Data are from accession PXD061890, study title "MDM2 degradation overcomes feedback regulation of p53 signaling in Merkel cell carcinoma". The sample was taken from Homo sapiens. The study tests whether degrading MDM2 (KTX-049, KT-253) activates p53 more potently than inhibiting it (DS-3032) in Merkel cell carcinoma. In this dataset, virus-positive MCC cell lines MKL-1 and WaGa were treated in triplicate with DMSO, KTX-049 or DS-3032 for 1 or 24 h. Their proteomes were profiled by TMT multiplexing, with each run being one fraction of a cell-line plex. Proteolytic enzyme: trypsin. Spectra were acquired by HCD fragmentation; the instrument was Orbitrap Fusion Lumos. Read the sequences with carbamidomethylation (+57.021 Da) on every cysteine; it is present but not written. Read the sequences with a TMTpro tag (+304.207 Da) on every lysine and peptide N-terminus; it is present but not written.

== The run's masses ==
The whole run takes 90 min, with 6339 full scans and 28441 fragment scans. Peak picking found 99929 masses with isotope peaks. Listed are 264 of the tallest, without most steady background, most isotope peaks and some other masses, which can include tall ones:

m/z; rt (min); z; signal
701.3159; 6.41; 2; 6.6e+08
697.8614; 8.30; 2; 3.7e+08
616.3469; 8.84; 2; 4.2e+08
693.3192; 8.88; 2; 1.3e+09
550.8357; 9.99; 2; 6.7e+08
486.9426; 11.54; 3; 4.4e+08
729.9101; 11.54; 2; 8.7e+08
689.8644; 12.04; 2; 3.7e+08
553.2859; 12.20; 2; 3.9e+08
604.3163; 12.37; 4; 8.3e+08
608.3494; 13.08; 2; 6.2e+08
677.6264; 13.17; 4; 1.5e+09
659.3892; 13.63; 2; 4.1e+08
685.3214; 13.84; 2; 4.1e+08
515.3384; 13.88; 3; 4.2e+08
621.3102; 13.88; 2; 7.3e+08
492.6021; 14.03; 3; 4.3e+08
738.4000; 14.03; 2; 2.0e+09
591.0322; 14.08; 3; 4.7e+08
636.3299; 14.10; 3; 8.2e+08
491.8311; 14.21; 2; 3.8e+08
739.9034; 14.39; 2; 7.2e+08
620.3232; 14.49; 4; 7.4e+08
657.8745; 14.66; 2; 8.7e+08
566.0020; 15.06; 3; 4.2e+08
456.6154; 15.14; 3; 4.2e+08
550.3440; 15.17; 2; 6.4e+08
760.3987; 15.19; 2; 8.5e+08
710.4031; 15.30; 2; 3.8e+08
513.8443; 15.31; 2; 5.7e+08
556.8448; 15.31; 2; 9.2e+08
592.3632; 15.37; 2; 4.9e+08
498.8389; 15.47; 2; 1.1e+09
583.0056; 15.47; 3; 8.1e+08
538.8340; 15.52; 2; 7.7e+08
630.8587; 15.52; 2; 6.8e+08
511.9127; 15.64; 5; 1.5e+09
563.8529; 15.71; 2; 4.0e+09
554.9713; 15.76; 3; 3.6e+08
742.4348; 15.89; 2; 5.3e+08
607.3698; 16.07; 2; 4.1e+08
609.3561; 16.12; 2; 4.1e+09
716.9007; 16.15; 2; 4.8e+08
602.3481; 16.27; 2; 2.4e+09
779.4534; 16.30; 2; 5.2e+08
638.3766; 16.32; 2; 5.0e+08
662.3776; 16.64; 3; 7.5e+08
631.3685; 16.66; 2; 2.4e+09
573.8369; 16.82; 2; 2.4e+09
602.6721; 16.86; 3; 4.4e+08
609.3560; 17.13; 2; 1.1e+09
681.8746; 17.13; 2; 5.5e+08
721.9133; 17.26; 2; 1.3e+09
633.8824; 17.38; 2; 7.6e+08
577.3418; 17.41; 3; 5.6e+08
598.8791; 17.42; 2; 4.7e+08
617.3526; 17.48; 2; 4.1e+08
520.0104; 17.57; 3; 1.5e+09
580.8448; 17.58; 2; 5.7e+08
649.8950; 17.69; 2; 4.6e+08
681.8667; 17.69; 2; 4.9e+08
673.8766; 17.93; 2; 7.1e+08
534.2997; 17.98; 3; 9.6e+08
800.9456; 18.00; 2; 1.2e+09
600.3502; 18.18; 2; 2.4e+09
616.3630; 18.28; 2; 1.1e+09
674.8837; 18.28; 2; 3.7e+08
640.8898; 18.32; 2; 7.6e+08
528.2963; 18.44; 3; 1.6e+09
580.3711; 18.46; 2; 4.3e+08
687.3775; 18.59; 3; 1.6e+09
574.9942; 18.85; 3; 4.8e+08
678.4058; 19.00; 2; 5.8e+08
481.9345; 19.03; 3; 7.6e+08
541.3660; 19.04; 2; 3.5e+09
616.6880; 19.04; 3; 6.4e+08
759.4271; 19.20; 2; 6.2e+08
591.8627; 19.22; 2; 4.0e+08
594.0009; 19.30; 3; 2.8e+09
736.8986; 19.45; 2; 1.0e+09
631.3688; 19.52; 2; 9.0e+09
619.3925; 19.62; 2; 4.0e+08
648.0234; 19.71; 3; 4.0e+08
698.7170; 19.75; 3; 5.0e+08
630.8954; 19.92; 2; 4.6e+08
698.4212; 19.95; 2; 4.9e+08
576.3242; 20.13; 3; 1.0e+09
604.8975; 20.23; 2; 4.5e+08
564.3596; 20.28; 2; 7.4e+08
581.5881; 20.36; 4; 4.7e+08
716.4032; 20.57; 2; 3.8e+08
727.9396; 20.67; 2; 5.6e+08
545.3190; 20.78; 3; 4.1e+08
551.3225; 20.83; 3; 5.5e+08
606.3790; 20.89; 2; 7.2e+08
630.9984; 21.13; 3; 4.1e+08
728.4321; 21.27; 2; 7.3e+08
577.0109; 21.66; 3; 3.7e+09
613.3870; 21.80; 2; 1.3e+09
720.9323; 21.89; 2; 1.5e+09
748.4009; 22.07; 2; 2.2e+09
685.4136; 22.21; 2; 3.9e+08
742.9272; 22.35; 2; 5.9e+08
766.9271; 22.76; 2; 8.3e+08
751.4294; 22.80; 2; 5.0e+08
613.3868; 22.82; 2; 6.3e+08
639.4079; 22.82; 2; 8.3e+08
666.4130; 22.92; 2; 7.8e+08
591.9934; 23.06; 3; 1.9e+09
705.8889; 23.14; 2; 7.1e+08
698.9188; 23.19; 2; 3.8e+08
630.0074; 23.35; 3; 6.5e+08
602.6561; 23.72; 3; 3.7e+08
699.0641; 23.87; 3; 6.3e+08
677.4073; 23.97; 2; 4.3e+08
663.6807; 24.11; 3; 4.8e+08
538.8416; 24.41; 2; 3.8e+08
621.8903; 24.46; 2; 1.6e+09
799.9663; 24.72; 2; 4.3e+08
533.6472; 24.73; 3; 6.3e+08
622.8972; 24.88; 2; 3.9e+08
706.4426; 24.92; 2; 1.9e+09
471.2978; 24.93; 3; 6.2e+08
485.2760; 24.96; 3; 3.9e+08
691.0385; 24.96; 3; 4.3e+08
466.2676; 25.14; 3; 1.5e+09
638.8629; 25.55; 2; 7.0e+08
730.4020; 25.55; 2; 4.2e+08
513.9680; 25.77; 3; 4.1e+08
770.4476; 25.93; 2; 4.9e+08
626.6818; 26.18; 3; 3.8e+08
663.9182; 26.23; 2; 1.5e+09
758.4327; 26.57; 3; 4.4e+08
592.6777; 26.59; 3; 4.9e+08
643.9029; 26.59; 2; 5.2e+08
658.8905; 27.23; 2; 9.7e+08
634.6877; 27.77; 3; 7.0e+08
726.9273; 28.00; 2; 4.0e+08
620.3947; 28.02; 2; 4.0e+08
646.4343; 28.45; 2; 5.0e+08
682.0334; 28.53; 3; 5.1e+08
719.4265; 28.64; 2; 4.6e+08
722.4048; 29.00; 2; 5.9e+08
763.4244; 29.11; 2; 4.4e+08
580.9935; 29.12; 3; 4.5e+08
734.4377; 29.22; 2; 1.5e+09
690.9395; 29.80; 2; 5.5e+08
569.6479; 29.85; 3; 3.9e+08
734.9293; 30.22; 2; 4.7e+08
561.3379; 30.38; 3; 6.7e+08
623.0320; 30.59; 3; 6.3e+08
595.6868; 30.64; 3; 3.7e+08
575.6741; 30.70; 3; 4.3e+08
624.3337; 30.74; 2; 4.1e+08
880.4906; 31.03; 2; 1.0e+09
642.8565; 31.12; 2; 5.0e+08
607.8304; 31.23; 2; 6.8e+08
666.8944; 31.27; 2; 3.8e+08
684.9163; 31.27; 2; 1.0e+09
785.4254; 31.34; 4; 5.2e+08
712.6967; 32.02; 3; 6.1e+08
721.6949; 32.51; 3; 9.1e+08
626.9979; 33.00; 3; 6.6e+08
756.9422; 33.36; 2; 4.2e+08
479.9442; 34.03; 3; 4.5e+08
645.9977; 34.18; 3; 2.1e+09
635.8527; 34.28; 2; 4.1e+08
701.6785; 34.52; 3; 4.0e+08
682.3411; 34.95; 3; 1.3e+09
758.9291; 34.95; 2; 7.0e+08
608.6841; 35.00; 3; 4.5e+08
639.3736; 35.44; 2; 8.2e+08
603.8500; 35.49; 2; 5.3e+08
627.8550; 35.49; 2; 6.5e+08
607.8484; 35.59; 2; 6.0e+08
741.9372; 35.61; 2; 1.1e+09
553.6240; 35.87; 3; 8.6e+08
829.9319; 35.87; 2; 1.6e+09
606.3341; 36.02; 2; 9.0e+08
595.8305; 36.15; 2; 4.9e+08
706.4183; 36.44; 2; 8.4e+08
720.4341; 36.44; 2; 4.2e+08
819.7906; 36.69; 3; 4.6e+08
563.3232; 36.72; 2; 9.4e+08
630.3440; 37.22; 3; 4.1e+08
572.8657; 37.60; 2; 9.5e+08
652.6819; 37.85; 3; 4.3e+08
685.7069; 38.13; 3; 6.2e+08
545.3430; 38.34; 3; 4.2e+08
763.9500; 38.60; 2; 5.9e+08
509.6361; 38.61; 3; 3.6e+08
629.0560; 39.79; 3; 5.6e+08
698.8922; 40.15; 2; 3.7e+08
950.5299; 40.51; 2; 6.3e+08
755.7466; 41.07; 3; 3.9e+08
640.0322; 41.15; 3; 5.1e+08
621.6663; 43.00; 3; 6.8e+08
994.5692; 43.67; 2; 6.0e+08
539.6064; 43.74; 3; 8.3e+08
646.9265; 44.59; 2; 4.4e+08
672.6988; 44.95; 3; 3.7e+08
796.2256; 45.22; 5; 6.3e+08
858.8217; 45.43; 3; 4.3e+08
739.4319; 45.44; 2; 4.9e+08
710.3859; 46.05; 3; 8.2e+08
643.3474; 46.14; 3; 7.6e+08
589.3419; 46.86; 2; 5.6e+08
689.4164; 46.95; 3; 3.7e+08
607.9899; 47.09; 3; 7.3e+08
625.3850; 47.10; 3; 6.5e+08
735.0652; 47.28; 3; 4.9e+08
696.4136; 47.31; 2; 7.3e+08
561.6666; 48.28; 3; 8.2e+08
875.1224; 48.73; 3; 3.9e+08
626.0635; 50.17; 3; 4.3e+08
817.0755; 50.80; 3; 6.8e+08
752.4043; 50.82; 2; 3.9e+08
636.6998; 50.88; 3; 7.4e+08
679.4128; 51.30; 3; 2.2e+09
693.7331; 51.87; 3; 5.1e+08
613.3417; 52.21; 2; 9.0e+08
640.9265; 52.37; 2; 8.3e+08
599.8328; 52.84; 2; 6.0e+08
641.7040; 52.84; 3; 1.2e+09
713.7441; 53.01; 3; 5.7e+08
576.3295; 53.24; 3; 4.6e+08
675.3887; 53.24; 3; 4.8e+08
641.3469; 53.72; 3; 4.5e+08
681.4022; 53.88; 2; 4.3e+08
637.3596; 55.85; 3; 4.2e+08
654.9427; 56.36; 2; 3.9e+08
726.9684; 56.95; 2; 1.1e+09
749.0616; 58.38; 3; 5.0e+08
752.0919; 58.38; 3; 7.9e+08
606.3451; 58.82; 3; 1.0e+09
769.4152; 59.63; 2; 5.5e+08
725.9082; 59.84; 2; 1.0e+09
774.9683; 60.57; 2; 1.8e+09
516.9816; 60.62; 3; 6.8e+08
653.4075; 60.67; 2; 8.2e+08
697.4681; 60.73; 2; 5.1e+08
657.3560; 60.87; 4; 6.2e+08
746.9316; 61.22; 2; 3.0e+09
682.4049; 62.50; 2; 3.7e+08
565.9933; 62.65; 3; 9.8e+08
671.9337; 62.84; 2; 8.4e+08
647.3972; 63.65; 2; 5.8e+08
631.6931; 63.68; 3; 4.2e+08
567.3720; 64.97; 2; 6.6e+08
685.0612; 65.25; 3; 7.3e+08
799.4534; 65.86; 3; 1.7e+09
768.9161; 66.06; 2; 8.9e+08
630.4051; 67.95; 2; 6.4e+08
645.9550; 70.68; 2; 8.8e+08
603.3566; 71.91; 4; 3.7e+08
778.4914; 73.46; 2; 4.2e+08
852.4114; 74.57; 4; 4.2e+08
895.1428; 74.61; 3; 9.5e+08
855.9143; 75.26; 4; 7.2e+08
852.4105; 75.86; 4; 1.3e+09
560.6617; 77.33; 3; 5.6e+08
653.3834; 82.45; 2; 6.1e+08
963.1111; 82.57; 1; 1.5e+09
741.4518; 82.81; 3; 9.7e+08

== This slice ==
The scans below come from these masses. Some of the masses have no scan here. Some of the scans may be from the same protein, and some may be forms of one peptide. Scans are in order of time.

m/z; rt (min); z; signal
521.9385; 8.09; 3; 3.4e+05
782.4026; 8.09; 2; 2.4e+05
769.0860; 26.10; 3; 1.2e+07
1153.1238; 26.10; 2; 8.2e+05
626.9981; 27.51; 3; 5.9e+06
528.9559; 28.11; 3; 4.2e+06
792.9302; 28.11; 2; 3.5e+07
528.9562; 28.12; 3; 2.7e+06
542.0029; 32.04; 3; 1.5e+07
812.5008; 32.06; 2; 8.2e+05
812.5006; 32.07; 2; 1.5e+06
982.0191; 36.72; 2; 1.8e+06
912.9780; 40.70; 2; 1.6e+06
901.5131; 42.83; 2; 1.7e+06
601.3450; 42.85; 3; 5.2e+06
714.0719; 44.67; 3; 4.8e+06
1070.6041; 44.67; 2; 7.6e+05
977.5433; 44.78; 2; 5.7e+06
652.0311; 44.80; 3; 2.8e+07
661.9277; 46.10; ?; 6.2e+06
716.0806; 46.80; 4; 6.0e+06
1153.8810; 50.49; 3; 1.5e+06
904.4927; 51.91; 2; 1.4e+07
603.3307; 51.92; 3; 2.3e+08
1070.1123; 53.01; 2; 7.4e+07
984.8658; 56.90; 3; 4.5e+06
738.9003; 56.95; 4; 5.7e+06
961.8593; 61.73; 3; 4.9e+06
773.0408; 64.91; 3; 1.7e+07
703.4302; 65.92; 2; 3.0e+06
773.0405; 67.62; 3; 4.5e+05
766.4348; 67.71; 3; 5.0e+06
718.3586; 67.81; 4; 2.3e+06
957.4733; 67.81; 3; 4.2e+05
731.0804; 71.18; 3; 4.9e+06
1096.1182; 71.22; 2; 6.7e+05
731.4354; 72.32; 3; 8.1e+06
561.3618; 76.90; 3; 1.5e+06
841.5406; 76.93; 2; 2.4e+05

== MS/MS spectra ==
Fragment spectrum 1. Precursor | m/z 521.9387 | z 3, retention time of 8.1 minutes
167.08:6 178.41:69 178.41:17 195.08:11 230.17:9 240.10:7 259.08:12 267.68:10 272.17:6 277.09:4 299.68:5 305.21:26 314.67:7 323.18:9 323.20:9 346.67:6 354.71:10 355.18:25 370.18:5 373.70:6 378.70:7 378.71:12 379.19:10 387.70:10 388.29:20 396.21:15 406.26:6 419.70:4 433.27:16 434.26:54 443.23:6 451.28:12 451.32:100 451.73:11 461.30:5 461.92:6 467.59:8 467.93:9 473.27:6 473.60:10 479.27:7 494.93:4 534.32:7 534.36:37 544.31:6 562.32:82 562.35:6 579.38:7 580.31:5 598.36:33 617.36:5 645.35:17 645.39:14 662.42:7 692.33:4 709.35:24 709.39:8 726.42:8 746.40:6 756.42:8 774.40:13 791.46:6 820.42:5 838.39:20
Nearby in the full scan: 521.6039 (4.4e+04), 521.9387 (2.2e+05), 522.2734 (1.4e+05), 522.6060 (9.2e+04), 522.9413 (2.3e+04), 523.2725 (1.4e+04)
What each peak is:
y_1	451.32
y_2	598.36
y_2^2	299.68
y_3	726.42
b_1	434.26
b_2	562.32
b_3	709.35
b_4	838.39
y_2-64	534.36
y_2-64^2	267.68
y_3-64	662.42
y_3-17	709.39
y_4-64	791.46
b_2-18	544.31
b_3-64	645.35
b_3-17	692.33
b_4-64	774.40
a_1	406.26
a_2	534.32
intact tag	305.21
Call: EQM[Oxidation]EQM[Oxidation]K
P(correct): 99%
Source protein: Protein FAM50A (FAM50A, Q14320)

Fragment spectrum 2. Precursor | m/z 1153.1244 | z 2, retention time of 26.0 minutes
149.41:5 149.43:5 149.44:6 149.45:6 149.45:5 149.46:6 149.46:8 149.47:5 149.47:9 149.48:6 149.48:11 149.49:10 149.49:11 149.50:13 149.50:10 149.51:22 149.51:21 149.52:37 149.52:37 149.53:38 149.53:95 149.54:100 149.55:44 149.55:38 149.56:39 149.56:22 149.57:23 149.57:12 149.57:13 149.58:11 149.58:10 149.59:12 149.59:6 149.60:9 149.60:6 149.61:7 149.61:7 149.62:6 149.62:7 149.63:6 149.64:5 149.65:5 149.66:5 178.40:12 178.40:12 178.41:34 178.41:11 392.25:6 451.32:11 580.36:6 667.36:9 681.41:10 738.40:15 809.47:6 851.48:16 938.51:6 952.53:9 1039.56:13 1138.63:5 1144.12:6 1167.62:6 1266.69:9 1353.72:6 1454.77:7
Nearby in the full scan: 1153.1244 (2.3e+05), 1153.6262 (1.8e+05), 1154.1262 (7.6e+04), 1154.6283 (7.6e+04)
What each peak is:
y_1	451.32
y_2	580.36
y_3	681.41
y_4	809.47
y_5	938.51
y_6	1039.56
y_7	1138.63
y_9	1353.72
y_10	1454.77
b_1	392.25
b_4	667.36
b_5	738.40
b_6	851.48
b_7	952.53
b_9	1167.62
b_10	1266.69
parent-18^2	1144.12
Call: SSSTALTTNVTEQTEK
P(correct): 99%
Source protein: Protein ELYS (AHCTF1, Q8WYP5)

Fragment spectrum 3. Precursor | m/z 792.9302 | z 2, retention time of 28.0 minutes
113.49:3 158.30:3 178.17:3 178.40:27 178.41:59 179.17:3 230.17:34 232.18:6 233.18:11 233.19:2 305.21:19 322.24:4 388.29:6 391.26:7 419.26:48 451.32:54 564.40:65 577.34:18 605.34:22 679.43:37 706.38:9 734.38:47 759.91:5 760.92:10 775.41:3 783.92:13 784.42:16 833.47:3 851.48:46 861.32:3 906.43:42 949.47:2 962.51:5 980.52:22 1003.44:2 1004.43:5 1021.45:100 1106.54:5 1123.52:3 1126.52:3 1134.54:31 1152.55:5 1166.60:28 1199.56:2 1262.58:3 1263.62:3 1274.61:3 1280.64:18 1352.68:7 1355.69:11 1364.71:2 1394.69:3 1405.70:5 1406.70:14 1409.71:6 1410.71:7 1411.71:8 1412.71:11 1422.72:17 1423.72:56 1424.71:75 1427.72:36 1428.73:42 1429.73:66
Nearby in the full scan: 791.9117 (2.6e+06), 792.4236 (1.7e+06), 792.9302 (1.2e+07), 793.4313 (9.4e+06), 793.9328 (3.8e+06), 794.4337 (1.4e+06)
What each peak is:
y_1	451.32
y_2	564.40
y_3	679.43
y_5	851.48
y_6	980.52
y_7	1166.60
b_1	419.26
b_2	605.34
b_3	734.38
b_5	906.43
b_6	1021.45
b_7	1134.54
y_5-18	833.47
y_6-18	962.51
b_6-18	1003.44
b_6-17	1004.43
a_1	391.26
a_2	577.34
a_3	706.38
a_7	1106.54
parent-18^2	783.92
parent-17^2	784.42
intact tag	305.21
Call: NWEGDDIK
P(correct): 99%
Source protein: Rho guanine nucleotide exchange factor 7 (ARHGEF7, Q14155)

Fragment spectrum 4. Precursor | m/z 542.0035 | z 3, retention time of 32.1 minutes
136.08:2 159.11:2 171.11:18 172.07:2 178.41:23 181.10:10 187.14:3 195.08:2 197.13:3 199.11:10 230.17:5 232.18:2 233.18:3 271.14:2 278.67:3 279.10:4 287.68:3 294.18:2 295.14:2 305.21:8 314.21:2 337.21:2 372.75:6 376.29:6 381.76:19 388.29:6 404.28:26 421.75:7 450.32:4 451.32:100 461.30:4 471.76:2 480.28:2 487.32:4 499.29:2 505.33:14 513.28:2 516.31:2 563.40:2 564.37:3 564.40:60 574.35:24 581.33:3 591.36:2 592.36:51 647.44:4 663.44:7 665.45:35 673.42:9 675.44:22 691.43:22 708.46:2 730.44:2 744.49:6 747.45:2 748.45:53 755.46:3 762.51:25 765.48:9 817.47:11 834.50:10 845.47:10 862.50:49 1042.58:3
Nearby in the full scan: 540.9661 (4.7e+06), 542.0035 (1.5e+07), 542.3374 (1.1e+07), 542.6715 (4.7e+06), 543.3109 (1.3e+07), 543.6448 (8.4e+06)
What each peak is:
y_1	451.32
y_2	564.40
y_3	665.45
y_4	762.51
y_4^2	381.76
b_1	404.28
b_2	505.33
b_3	592.36
b_4	691.43
b_5	748.45
b_6	862.50
y_3-18	647.44
y_4-18	744.49
y_4-18^2	372.75
b_2-18	487.32
b_3-18	574.35
b_4-18	673.42
b_5-18	730.44
b_6-17	845.47
b_8-18	1042.58
a_1	376.29
a_3	564.37
a_4	663.44
a_6	834.50
int(PT-28)	171.11
int(GN)	172.07
int(PT-18)	181.10
int(PT)	199.11
int(VGN)	271.14
intact tag	305.21
Call: VTSVGNPTIK
P(correct): 99%
Source protein: Rho guanine nucleotide exchange factor 7 (ARHGEF7, Q14155)

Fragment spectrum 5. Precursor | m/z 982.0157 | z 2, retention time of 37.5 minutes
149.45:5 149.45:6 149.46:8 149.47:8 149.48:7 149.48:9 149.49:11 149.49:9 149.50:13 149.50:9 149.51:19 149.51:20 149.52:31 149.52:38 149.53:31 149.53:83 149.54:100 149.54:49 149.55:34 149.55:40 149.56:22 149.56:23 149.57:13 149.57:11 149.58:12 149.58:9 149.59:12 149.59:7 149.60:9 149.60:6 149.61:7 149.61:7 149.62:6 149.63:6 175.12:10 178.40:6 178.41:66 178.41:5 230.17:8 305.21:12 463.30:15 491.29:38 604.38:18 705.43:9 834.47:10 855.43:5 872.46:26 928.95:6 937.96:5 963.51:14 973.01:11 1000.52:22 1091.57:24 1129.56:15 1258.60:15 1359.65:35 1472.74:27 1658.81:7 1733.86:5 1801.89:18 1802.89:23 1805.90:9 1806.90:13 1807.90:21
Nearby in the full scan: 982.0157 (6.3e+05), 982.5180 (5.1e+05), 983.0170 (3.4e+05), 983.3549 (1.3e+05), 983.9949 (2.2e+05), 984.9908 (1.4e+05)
What each peak is:
y_1	175.12
y_8	872.46
y_9	1000.52
y_10	1129.56
y_11	1258.60
y_12	1359.65
y_13	1472.74
b_1	491.29
b_2	604.38
b_3	705.43
b_4	834.47
b_5	963.51
b_6	1091.57
y_8-17	855.43
b_12-17	1658.81
a_1	463.30
parent-18^2	973.01
intact tag	305.21
Call: WITEEQPNSATNLR
P(correct): 99%
Source protein: Protein ELYS (AHCTF1, Q8WYP5)

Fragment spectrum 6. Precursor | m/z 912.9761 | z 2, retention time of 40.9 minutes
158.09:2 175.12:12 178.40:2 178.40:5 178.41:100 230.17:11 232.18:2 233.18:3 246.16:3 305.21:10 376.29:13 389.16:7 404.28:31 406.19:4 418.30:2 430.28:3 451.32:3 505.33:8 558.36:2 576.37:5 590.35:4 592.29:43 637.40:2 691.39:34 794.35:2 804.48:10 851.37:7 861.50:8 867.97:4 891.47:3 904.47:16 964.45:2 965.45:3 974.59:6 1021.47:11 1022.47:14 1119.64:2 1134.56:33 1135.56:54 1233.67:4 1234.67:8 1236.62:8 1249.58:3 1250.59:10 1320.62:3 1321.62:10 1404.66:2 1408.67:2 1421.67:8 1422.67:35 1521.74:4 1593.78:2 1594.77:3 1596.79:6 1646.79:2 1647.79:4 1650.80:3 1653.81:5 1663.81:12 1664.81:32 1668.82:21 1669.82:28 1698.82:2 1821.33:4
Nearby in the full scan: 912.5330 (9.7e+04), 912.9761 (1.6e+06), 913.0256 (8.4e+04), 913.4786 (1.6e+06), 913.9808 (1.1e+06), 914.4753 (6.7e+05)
What each peak is:
y_1	175.12
y_2	246.16
y_3	406.19
y_5	592.29
y_7	794.35
y_8	851.37
y_9	964.45
y_10	1021.47
y_11	1134.56
y_12	1249.58
y_13	1320.62
y_14	1421.67
b_1	404.28
b_2	505.33
b_3	576.37
b_4	691.39
b_5	804.48
b_6	861.50
b_7	974.59
b_10	1233.67
y_1-17	158.09
y_3-17	389.16
b_3-18	558.36
a_1	376.29
intact tag	305.21
y_10+i	1022.47
Call: VTADIGLGSDSVCAR
P(correct): 99%
Source protein: Rho guanine nucleotide exchange factor 7 (ARHGEF7, Q14155)

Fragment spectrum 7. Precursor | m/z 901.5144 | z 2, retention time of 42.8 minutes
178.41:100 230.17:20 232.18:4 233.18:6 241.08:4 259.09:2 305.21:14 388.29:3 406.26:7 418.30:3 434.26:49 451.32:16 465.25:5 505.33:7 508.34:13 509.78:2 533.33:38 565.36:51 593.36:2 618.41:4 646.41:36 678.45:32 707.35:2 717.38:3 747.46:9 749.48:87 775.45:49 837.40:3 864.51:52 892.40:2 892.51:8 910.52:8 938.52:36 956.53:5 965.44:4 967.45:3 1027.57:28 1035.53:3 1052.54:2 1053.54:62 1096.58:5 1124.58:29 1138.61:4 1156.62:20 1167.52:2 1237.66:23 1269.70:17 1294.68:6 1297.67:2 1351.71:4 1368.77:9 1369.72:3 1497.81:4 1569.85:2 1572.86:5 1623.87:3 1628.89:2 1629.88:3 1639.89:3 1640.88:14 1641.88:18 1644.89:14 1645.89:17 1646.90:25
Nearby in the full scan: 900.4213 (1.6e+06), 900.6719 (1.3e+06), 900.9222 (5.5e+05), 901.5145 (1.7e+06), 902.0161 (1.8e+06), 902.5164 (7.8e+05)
What each peak is:
y_1	451.32
y_2	508.34
y_3	565.36
y_4	678.45
y_5	749.48
y_6	864.51
y_7	1027.57
y_8	1156.62
y_9	1269.70
y_10	1368.77
b_1	434.26
b_2	533.33
b_3	646.41
b_4	775.45
b_5	938.52
b_6	1053.54
b_7	1124.58
b_8	1237.66
b_9	1294.68
b_10	1351.71
y_8-18	1138.61
b_6-18	1035.53
a_1	406.26
a_2	505.33
a_3	618.41
a_4	747.46
a_5	910.52
a_7	1096.58
parent-18^2	892.51
intact tag	305.21
Call: EVLEYN[Deamidated]AIGGK
P(correct): 99%
Source protein: Farnesyl pyrophosphate synthase (FDPS, P14324)

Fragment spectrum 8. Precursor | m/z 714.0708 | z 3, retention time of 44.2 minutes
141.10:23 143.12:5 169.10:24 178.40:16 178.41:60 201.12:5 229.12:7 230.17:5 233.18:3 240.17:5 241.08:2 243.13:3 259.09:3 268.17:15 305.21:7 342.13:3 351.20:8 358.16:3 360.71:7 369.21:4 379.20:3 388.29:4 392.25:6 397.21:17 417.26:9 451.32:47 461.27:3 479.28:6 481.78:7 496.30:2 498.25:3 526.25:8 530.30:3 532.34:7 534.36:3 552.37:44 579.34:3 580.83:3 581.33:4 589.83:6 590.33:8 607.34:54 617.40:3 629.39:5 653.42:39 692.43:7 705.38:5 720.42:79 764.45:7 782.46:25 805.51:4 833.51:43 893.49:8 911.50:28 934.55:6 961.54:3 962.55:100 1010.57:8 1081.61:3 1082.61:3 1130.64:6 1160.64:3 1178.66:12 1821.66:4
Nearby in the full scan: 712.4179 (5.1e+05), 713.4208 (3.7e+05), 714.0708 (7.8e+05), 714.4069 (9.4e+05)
What each peak is:
y_1	451.32
y_2	552.37
y_3	653.42
y_4	782.46
y_5	911.50
y_6	1010.57
y_7	1081.61
y_8	1178.66
y_8^2	589.83
b_1	392.25
b_2	479.28
b_3	607.34
b_4	720.42
b_5	833.51
b_6	962.55
b_8	1130.64
y_2-18	534.36
y_4-18	764.45
y_5-18	893.49
y_8-18	1160.64
y_8-18^2	580.83
b_2-18	461.27
a_3	579.34
a_4	692.43
a_5	805.51
a_6	934.55
int(PA-28)	141.10
int(PA)	169.10
int(VE-28)	201.12
int(VE)	229.12
int(EE-18)	241.08
int(LE)	243.13
int(EE)	259.09
int(PAV)	268.17
int(VEE)	358.16
int(EPAV)	397.21
int(PAVEE)	526.25
intact tag	305.21
y_8-18^2+i	581.33
y_8^2+i	590.33
y_7+i	1082.61
Call: SSQLLEPAVEETTK
P(correct): 99%
Source protein: Protein ELYS (AHCTF1, Q8WYP5)

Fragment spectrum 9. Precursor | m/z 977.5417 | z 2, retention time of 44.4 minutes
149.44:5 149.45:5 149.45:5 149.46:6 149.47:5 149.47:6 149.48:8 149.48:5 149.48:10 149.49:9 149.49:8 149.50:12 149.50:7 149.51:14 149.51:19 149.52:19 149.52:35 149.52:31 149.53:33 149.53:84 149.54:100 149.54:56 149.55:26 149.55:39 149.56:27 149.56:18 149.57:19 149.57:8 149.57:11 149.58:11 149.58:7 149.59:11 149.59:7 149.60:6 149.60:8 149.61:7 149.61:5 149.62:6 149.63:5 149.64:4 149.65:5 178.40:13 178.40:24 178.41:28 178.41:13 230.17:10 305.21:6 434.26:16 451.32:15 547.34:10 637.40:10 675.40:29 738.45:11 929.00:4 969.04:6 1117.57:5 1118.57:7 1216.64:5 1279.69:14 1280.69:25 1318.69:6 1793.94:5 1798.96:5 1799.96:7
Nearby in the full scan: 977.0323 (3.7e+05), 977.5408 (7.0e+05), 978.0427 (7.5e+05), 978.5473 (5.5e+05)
What each peak is:
y_1	451.32
y_2	637.40
y_3	738.45
y_8	1279.69
b_1	434.26
b_2	547.34
b_3	675.40
b_7	1117.57
b_8	1216.64
parent-17^2	969.04
intact tag	305.21
b_7+i	1118.57
Call: ELQPSEEVTWK
P(correct): 90%
Source protein: NADH dehydrogenase [ubiquinone] 1 beta subcomplex subunit 1 (NDUFB1, O75438)

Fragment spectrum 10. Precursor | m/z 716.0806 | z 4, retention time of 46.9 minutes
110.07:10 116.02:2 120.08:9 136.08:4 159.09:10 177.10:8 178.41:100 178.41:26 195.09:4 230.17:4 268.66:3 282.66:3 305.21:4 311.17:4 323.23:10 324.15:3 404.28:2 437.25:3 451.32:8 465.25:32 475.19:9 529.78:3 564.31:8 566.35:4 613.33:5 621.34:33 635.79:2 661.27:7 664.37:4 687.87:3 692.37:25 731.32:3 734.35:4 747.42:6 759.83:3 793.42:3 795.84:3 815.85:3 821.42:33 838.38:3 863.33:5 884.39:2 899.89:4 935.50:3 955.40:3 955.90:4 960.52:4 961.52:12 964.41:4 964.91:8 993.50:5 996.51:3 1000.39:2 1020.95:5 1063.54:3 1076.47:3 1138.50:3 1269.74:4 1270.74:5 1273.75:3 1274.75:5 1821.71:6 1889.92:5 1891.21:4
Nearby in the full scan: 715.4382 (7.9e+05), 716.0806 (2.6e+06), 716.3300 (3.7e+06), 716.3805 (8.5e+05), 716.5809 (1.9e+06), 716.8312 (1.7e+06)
What each peak is: none made
Call: no confident match

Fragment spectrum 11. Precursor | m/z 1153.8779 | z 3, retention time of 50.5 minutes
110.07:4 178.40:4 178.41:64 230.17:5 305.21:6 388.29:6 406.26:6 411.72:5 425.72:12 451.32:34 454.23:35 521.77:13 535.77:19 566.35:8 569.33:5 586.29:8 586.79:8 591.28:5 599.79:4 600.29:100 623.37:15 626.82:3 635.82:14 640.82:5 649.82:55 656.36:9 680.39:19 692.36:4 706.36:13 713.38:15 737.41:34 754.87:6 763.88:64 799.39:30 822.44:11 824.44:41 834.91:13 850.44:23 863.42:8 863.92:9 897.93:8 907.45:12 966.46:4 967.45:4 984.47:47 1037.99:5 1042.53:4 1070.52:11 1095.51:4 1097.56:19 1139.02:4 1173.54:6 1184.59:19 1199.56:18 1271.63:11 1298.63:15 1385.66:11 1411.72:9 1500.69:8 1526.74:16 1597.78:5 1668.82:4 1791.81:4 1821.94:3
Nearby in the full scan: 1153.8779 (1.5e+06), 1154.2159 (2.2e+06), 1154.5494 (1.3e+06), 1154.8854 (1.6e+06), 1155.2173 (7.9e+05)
What each peak is:
y_1	451.32
y_2	566.35
y_3	623.37
y_4	680.39
y_5	737.41
y_6	824.44
y_7	984.47
y_8	1097.56
y_9	1184.59
y_10	1271.63
y_11	1385.66
y_12	1500.69
y_15	1791.81
y_17^2	967.45
b_1	406.26
b_2	569.33
b_3	656.36
b_4	713.38
b_5	850.44
b_5^2	425.72
b_6	907.45
b_6^2	454.23
b_7	1070.52
b_7^2	535.77
b_8	1199.56
b_8^2	600.29
b_9	1298.63
b_9^2	649.82
b_10	1411.72
b_10^2	706.36
b_11	1526.74
b_11^2	763.88
b_12	1597.78
b_12^2	799.39
b_13	1668.82
b_13^2	834.91
b_14^2	863.42
b_17^2	1037.99
y_7-18	966.46
b_8-18^2	591.28
b_9-18^2	640.82
b_11-18^2	754.87
b_15-18^2	897.93
b_20-17^2	1173.54
a_5	822.44
a_7	1042.53
Imm-H	110.07
intact tag	305.21
b_14^2+i	863.92
Call: TYSGHGYEVLDAAGSFDNSSLCSGGGDK
P(correct): 99%
Source protein: WD repeat domain-containing protein 83 (WDR83, Q9BRX9)

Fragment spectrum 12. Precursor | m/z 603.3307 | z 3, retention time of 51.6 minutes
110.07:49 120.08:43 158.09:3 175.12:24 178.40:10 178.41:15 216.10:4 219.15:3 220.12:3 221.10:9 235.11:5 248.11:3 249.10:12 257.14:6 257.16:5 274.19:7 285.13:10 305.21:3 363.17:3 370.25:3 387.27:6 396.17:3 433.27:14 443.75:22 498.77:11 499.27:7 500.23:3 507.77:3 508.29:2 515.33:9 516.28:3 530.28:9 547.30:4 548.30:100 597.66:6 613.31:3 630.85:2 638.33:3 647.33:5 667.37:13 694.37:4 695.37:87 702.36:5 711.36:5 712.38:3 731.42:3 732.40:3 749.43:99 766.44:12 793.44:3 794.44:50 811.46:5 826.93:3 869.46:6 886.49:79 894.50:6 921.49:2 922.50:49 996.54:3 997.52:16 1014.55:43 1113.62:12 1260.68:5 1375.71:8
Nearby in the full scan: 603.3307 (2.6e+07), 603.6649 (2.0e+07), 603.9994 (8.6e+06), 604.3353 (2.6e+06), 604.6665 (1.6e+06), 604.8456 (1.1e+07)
What each peak is:
y_1	175.12
y_2	274.19
y_3	387.27
y_4	515.33
y_6	749.43
y_7	886.49
y_7^2	443.75
y_8	1014.55
y_9	1113.62
y_10	1260.68
y_10^2	630.85
y_11	1375.71
b_1	433.27
b_2	548.30
b_3	695.37
b_4	794.44
b_5	922.50
b_6^2	530.28
b_8^2	647.33
b_9^2	711.36
y_1-17	158.09
y_2-17	257.16
y_3-17	370.25
y_6-18	731.42
y_6-17	732.40
y_7-17	869.46
y_8-18	996.54
y_8-17	997.52
y_8-18^2	498.77
y_8-17^2	499.27
b_8-18^2	638.33
b_9-18^2	702.36
a_3	667.37
a_4	766.44
a_5	894.50
parent-17^3	597.66
int(SQ)	216.10
int(FS)	235.11
int(HF-28)	257.14
int(HF)	285.13
int(FSQ)	363.17
int(QHFS)	500.23
Imm-H	110.07
Imm-F	120.08
intact tag	305.21
Call: QDFVQHFSQIVR
P(correct): 99%
Source protein: Farnesyl pyrophosphate synthase (FDPS, P14324)

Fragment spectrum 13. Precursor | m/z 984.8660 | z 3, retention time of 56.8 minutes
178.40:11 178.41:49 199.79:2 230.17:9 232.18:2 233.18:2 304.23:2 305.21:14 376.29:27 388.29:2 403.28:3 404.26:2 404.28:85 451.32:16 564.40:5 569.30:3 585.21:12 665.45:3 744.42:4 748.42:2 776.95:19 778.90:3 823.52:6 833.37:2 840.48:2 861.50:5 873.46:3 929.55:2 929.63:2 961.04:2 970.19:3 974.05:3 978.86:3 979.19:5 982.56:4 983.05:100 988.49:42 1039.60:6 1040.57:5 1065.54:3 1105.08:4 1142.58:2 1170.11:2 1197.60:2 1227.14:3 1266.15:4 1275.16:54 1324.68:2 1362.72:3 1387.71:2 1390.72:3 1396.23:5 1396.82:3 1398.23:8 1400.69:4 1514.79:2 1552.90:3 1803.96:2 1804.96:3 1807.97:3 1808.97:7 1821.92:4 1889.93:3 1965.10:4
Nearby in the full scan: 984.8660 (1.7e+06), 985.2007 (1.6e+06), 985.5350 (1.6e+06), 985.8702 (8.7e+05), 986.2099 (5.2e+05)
What each peak is:
y_1	451.32
y_2	564.40
y_3	665.45
y_5	823.52
y_7	1039.60
y_11	1552.90
y_11^2	776.95
y_15	1965.10
y_15^2	983.05
y_16^2	1040.57
y_17^2	1105.08
y_20^2	1275.16
b_1	404.28
b_4	744.42
b_5	873.46
b_6	988.49
b_10	1400.69
b_11^2	778.90
b_16^2	1065.54
y_15-18^2	974.05
y_20-18^2	1266.15
a_1	376.29
parent-18^3	978.86
parent-17^3	979.19
int(PSLDR)	569.30
int(PNEED)	585.21
intact tag	305.21
Call: VPNEEDPSLDRPFISEGTTLK
P(correct): 99%
Source protein: TGF-beta receptor type-1 (TGFBR1, P36897)

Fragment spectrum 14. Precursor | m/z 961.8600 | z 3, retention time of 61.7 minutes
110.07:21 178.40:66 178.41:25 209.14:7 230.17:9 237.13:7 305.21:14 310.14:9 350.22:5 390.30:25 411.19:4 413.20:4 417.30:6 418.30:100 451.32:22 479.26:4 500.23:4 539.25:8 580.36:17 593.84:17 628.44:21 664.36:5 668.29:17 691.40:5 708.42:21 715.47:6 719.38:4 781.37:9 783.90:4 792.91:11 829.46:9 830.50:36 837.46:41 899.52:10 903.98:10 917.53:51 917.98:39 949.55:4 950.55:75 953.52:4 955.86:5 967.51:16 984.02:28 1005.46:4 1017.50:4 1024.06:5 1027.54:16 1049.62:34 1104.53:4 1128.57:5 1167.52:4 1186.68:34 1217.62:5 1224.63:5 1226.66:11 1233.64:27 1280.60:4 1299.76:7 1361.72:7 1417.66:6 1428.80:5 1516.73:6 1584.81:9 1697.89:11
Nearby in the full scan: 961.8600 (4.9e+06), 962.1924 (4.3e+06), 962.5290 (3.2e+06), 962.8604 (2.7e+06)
What each peak is:
y_1	451.32
y_2	580.36
y_3	708.42
y_4	837.46
y_5	950.55
y_6	1049.62
y_7	1186.68
y_7^2	593.84
y_8	1299.76
y_9	1428.80
y_11^2	829.46
y_14^2	984.02
y_15^2	1027.54
y_17^2	1128.57
y_19^2	1233.64
b_1	418.30
b_3	628.44
b_4	715.47
b_5	830.50
b_6	917.53
b_9	1226.66
b_12	1584.81
b_13	1697.89
b_14^2	917.98
b_15^2	967.51
b_16^2	1024.06
y_3-17	691.40
y_19-18^2	1224.63
b_6-18	899.52
a_1	390.30
parent-18^3	955.86
int(HV-28)	209.14
int(HV)	237.13
int(PPD)	310.14
int(IHV)	350.22
int(PPDT)	411.19
int(PISD)	413.20
int(EIHV)	479.26
int(IEQE)	500.23
int(PPDTQ)	539.25
int(PPDTQE)	668.29
Imm-H	110.07
intact tag	305.21
Call: LPISDSPPDTQEIHVIEQEK
P(correct): 99%
Source protein: Protein ELYS (AHCTF1, Q8WYP5)

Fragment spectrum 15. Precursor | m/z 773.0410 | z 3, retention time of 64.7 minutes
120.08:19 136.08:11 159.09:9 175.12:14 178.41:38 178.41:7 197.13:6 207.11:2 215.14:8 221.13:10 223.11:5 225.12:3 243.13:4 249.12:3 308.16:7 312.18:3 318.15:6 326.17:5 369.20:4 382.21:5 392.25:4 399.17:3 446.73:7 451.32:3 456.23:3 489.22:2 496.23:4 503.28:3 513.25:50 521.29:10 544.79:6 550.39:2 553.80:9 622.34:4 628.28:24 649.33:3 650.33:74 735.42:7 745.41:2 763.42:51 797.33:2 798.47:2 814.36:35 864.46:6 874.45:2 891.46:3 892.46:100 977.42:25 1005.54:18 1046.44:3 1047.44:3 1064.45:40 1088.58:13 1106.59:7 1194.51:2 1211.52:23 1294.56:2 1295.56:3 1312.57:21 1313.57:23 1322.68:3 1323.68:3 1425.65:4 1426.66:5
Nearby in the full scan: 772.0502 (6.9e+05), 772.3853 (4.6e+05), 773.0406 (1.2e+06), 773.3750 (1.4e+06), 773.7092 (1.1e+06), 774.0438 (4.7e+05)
What each peak is:
y_1	175.12
y_2	312.18
y_3	369.20
y_4	456.23
y_5	513.25
y_6	628.28
y_7	814.36
y_8	977.42
y_8^2	489.22
y_9	1064.45
y_10	1211.52
y_11	1312.57
y_12	1425.65
b_1	392.25
b_2	521.29
b_3	650.33
b_4	763.42
b_5	892.46
b_6	1005.54
b_7	1106.59
y_5-17	496.23
y_7-17	797.33
y_7-17^2	399.17
y_9-18	1046.44
y_10-17	1194.51
y_11-18	1294.56
b_2-18	503.28
b_4-18	745.41
b_5-18	874.45
b_7-18	1088.58
b_9-18	1322.68
a_3	622.34
a_4	735.42
a_5	864.46
int(IT-18)	197.13
int(IT)	215.14
int(TF-28)	221.13
int(EI-18)	225.12
int(EI)	243.13
int(TF)	249.12
Imm-F	120.08
Imm-Y	136.08
Imm-W	159.09
y_9-18+i	1047.44
y_11-18+i	1295.56
y_11+i	1313.57
b_9-18+i	1323.68
y_12+i	1426.66
Call: SEEIEITFSYWDGSGHR
P(correct): 99%
Source protein: Protein FAM50A (FAM50A, Q14320)

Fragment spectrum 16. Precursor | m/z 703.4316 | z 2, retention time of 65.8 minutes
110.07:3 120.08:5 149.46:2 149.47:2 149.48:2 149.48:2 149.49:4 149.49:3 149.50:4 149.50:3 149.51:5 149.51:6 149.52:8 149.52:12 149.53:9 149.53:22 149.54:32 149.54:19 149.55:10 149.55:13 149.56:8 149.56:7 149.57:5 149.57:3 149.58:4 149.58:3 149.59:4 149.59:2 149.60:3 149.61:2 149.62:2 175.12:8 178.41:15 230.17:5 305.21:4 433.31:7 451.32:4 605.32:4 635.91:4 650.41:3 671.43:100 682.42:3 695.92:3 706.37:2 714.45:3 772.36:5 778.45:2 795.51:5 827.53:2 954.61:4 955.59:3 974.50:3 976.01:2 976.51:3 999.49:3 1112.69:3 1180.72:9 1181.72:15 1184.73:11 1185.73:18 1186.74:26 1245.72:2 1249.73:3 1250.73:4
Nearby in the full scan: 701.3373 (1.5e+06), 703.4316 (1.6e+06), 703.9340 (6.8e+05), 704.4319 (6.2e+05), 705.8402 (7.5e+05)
What each peak is:
y_1	175.12
y_8	954.61
b_4	778.45
b_4-64	714.45
b_5-64	827.53
b_6-64	955.59
parent-64^2	671.43
intact tag	305.21
Call: M[Oxidation]VNLLQIVR
P(correct): 90%
Source protein: NADH dehydrogenase [ubiquinone] 1 beta subcomplex subunit 1 (NDUFB1, O75438)

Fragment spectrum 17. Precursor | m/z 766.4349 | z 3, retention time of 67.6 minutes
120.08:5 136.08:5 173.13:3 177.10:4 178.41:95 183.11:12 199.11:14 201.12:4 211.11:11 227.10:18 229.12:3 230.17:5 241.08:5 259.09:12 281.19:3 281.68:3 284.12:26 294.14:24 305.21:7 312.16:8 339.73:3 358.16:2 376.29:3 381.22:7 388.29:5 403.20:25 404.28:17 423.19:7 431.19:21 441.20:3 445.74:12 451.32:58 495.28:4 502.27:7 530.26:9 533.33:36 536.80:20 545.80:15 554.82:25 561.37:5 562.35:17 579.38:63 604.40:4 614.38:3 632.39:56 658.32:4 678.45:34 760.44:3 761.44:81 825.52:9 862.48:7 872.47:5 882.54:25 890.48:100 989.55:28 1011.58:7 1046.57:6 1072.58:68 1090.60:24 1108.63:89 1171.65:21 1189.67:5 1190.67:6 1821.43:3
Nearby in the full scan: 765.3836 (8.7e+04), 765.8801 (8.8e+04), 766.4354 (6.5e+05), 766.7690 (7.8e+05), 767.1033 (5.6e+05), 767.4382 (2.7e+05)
What each peak is:
y_1	451.32
y_2	579.38
y_3	678.45
y_3^2	339.73
y_4	825.52
y_5	882.54
y_6	1011.58
y_7	1108.63
y_7^2	554.82
b_1	404.28
b_2	533.33
b_3	632.39
b_4	761.44
b_5	890.48
b_6	989.55
b_7	1090.60
b_8	1189.67
y_2-18	561.37
y_2-17	562.35
y_2-17^2	281.68
y_8-17	1190.67
b_3-18	614.38
b_5-18	872.47
b_7-18	1072.58
b_8-18	1171.65
a_1	376.29
a_3	604.40
a_5	862.48
parent-18^3	760.44
int(VT-28)	173.13
int(VT-18)	183.11
int(PE-28)	199.11
int(VT)	201.12
int(EV-18)	211.11
int(PE)	227.10
int(EV)	229.12
int(EE-18)	241.08
int(EE)	259.09
int(PEG)	284.12
int(EVE)	358.16
int(PEGF)	431.19
int(PEGFV)	530.26
int(PEGFVQ)	658.32
Imm-F	120.08
intact tag	305.21
Call: VEVEEVTVPEGFVQK
P(correct): 99%
Source protein: L-fucose kinase (FCSK, Q8N0W3)

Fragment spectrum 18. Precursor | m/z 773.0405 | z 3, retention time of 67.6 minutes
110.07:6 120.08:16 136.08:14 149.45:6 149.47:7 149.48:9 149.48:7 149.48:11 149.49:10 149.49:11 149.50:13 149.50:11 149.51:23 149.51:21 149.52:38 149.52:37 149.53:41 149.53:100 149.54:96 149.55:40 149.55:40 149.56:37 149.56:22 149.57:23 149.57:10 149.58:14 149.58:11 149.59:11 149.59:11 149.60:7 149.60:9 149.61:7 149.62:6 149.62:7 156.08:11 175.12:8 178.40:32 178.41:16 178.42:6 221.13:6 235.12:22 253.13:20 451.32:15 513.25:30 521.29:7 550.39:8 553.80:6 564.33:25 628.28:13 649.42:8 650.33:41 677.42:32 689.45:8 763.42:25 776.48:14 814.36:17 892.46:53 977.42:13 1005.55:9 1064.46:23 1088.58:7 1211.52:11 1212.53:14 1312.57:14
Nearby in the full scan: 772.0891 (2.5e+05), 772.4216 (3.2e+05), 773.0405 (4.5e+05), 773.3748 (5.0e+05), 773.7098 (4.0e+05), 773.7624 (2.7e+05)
The same precursor as scan 15, but 3 min later. Recurring here: scan 15's y_1, y_5, y_6, y_7, y_8, y_9, y_10 and y_11.
What each peak is:
y_1	175.12
y_5	513.25
y_6	628.28
y_7	814.36
y_8	977.42
y_9	1064.46
y_10	1211.52
y_11	1312.57
b_2	521.29
b_3	650.33
b_4	763.42
b_5	892.46
b_6	1005.55
b_7-18	1088.58
Imm-H	110.07
Imm-F	120.08
Imm-Y	136.08
y_10+i	1212.53
Call: SEEIEITFSYWDGSGHR
P(correct): 99%
Source protein: Protein FAM50A (FAM50A, Q14320)

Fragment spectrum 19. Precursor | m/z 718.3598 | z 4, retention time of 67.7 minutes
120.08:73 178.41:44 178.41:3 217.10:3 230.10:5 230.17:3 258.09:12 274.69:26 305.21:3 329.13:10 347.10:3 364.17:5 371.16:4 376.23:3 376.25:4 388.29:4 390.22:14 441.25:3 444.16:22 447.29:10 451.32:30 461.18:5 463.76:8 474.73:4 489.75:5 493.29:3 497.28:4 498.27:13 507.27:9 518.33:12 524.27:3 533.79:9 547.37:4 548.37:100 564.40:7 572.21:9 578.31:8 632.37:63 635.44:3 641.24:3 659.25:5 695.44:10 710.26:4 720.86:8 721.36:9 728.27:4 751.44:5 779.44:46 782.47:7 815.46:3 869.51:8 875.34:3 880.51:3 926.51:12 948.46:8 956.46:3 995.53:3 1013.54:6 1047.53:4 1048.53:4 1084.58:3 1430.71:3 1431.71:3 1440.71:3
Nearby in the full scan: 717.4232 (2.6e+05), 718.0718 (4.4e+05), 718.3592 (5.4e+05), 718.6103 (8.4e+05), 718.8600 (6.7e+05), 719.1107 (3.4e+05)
What each peak is:
y_1	451.32
y_2	548.37
y_2^2	274.69
y_3	695.44
y_4	782.47
y_5	869.51
y_10	1440.71
y_10^2	720.86
b_1	376.25
b_2	447.29
b_3	518.33
b_4	632.37
b_5	779.44
b_6	926.51
b_7	1013.54
b_8	1084.58
b_11	1430.71
b_7-18	995.53
a_5	751.44
int(PC-28)	230.10
int(PC)	258.09
int(PCA)	329.13
int(CAD)	347.10
int(PCAD)	444.16
int(PCADQ)	572.21
int(PCADQS)	659.25
Imm-F	120.08
intact tag	305.21
y_10^2+i	721.36
b_11+i	1431.71
Call: AAANFFSASCVPCADQSSFPK
P(correct): 99%
Source protein: Serotransferrin (TF, Q29443, Bos taurus), a common contaminant

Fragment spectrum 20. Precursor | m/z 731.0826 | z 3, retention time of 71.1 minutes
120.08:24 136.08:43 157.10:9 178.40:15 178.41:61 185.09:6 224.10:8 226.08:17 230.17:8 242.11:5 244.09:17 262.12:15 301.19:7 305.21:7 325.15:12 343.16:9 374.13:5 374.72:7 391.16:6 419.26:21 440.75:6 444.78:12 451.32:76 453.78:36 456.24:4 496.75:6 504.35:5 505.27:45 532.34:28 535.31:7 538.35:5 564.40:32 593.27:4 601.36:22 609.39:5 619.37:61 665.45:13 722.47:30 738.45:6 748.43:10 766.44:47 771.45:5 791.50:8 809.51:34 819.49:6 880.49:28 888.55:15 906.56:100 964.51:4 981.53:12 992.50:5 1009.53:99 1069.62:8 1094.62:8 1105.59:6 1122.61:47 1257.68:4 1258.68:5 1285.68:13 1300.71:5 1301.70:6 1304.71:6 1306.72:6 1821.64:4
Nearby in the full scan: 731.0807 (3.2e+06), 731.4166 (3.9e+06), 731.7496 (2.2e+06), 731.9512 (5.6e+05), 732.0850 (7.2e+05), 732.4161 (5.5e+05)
What each peak is:
y_1	451.32
y_2	564.40
y_3	665.45
y_4	722.47
y_5	809.51
y_6	906.56
y_6^2	453.78
y_7	1069.62
y_7^2	535.31
b_1	419.26
b_2	532.34
b_3	619.37
b_4	766.44
b_5	880.49
b_6	1009.53
b_7	1122.61
b_8	1285.68
y_5-18	791.50
y_6-18	888.55
y_6-18^2	444.78
b_3-18	601.36
b_4-18	748.43
b_6-17	992.50
b_7-17	1105.59
a_2	504.35
a_4	738.45
a_6	981.53
a_7	1094.62
a_8	1257.68
int(PS-28)	157.10
int(PS)	185.09
int(PSG-18)	224.10
int(NE-18)	226.08
int(PSG)	242.11
int(NE)	244.09
int(FN)	262.12
int(PSGT)	343.16
int(FNE)	391.16
int(PSGTL)	456.24
Imm-F	120.08
Imm-Y	136.08
intact tag	305.21
a_8+i	1258.68
Call: NLSFNELYPSGTLK
P(correct): 99%
Source protein: Protein ELYS (AHCTF1, Q8WYP5)

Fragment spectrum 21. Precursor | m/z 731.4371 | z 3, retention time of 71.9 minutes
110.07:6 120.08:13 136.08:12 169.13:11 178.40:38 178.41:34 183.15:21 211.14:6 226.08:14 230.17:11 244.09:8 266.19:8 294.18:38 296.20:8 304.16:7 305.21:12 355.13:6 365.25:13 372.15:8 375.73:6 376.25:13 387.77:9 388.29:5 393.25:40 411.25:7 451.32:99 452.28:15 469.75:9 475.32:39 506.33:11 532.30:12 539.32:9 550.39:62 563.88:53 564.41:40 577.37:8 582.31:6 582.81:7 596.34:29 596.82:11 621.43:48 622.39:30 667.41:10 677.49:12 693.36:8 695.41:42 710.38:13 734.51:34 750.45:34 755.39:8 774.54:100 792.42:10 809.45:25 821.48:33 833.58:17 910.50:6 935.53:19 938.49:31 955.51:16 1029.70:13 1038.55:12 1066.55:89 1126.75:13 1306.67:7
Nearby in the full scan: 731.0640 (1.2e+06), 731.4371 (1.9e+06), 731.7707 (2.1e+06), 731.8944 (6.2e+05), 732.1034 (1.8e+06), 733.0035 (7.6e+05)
What each peak is:
y_1	451.32
y_2	550.39
y_3	621.43
y_4	734.51
y_5	833.58
y_7	1029.70
y_8	1126.75
y_8^2	563.88
b_1	452.28
b_2	539.32
b_3	596.34
b_4	695.41
b_5	809.45
b_6	938.49
b_7	1066.55
b_5-17	792.42
a_4	667.41
a_6	910.50
a_7	1038.55
int(NE-18)	226.08
int(NE)	244.09
int(PPV)	294.18
int(PVV)	296.20
int(NEQ)	372.15
int(PPVV)	393.25
int(PPVVL)	506.33
int(PPVVLA)	577.37
Imm-F	120.08
intact tag	305.21
Call: FSGVNEQPPVVLAVK
P(correct): 99%
Source protein: Protein ELYS (AHCTF1, Q8WYP5)

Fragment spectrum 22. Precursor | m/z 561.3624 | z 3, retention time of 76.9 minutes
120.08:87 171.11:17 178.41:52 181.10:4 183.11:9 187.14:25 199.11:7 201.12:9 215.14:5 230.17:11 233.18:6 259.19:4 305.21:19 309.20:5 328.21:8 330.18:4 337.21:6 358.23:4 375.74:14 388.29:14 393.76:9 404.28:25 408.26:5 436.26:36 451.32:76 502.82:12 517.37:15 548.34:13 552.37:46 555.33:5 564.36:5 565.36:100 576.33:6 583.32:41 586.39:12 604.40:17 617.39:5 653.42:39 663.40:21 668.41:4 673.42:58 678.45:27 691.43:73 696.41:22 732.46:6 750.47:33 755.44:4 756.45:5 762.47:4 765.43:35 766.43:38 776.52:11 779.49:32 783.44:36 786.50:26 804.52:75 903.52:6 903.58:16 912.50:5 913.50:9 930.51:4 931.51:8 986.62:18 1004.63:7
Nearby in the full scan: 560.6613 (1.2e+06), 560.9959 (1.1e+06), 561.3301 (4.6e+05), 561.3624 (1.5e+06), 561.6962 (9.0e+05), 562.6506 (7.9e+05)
What each peak is:
y_1	451.32
y_2	565.36
y_3	678.45
y_4	779.49
b_1	404.28
b_2	517.37
b_3	604.40
b_4	691.43
b_5	804.52
b_6	903.58
b_7	1004.63
y_2-17	548.34
y_4-17	762.47
b_3-18	586.39
b_4-18	673.42
b_5-18	786.50
b_7-18	986.62
a_5	776.52
int(LS-18)	183.11
int(TL-28)	187.14
int(LS)	201.12
int(TL)	215.14
intact tag	305.21
Call: VLSSLVTLNK
P(correct): 99%
Source protein: Rho guanine nucleotide exchange factor 7 (ARHGEF7, Q14155)

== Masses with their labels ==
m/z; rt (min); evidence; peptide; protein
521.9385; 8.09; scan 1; EQM[Oxidation]EQM[Oxidation]K; FAM50A
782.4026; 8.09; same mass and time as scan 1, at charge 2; EQM[Oxidation]EQM[Oxidation]K; FAM50A
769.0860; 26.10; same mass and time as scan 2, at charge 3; SSSTALTTNVTEQTEK; AHCTF1
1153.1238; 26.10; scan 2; SSSTALTTNVTEQTEK; AHCTF1
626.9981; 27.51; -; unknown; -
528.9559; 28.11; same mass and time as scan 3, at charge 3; NWEGDDIK; ARHGEF7
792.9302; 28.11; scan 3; NWEGDDIK; ARHGEF7
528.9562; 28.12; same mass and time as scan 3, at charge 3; NWEGDDIK; ARHGEF7
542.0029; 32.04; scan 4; VTSVGNPTIK; ARHGEF7
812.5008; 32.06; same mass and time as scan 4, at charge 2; VTSVGNPTIK; ARHGEF7
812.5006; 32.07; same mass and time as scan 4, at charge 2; VTSVGNPTIK; ARHGEF7
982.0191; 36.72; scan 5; WITEEQPNSATNLR; AHCTF1
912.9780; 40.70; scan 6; VTADIGLGSDSVCAR; ARHGEF7
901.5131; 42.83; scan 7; EVLEYN[Deamidated]AIGGK; FDPS
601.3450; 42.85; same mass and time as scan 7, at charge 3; EVLEYN[Deamidated]AIGGK; FDPS
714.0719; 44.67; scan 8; SSQLLEPAVEETTK; AHCTF1
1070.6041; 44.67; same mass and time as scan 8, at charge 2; SSQLLEPAVEETTK; AHCTF1
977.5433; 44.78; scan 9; ELQPSEEVTWK; NDUFB1
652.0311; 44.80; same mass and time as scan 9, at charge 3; ELQPSEEVTWK; NDUFB1
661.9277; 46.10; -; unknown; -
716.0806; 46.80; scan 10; unknown; -
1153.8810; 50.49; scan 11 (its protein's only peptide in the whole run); TYSGHGYEVLDAAGSFDNSSLCSGGGDK; WDR83 (rests on one peptide)
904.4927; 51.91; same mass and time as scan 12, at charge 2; QDFVQHFSQIVR; FDPS
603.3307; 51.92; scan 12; QDFVQHFSQIVR; FDPS
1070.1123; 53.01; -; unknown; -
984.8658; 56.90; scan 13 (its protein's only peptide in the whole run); VPNEEDPSLDRPFISEGTTLK; TGFBR1 (rests on one peptide)
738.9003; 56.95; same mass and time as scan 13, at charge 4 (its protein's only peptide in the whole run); VPNEEDPSLDRPFISEGTTLK; TGFBR1 (rests on one peptide)
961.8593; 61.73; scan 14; LPISDSPPDTQEIHVIEQEK; AHCTF1
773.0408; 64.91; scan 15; SEEIEITFSYWDGSGHR; FAM50A
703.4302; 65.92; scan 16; M[Oxidation]VNLLQIVR; NDUFB1
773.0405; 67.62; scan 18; SEEIEITFSYWDGSGHR; FAM50A
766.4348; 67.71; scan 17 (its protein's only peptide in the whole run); VEVEEVTVPEGFVQK; FCSK (rests on one peptide)
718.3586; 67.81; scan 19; AAANFFSASCVPCADQSSFPK; TF of Bos taurus, a contaminant
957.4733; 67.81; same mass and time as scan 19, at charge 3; AAANFFSASCVPCADQSSFPK; TF of Bos taurus, a contaminant
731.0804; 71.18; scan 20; NLSFNELYPSGTLK; AHCTF1
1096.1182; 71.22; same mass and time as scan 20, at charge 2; NLSFNELYPSGTLK; AHCTF1
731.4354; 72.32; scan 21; FSGVNEQPPVVLAVK; AHCTF1
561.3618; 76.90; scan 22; VLSSLVTLNK; ARHGEF7
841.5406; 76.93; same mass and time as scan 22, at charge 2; VLSSLVTLNK; ARHGEF7

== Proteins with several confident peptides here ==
- Scans 1, 15 and 18: 2 peptides of Protein FAM50A (FAM50A, Q14320). These scans cover residues 26-32 and 196-212 of its 339 residues.
- Scans 2, 5, 8, 14, 20 and 21: 6 peptides of Protein ELYS (AHCTF1, Q8WYP5). These scans cover residues 70-84, 568-581, 1342-1357, 1508-1527, 1539-1552 and 1846-1859 of its 2266 residues.
- Scans 3, 4, 6 and 22: 4 peptides of Rho guanine nucleotide exchange factor 7 (ARHGEF7, Q14155). These scans cover residues 121-145, 468-475 and 579-588 of its 803 residues.
- Scans 7 and 12: 2 peptides of Farnesyl pyrophosphate synthase (FDPS, P14324). These scans cover residues 81-92 and 113-123 of its 419 residues.
- Scans 9 and 16: 2 peptides of NADH dehydrogenase [ubiquinone] 1 beta subcomplex subunit 1 (NDUFB1, O75438). These scans cover residues 1-9 and 48-58 of its 58 residues.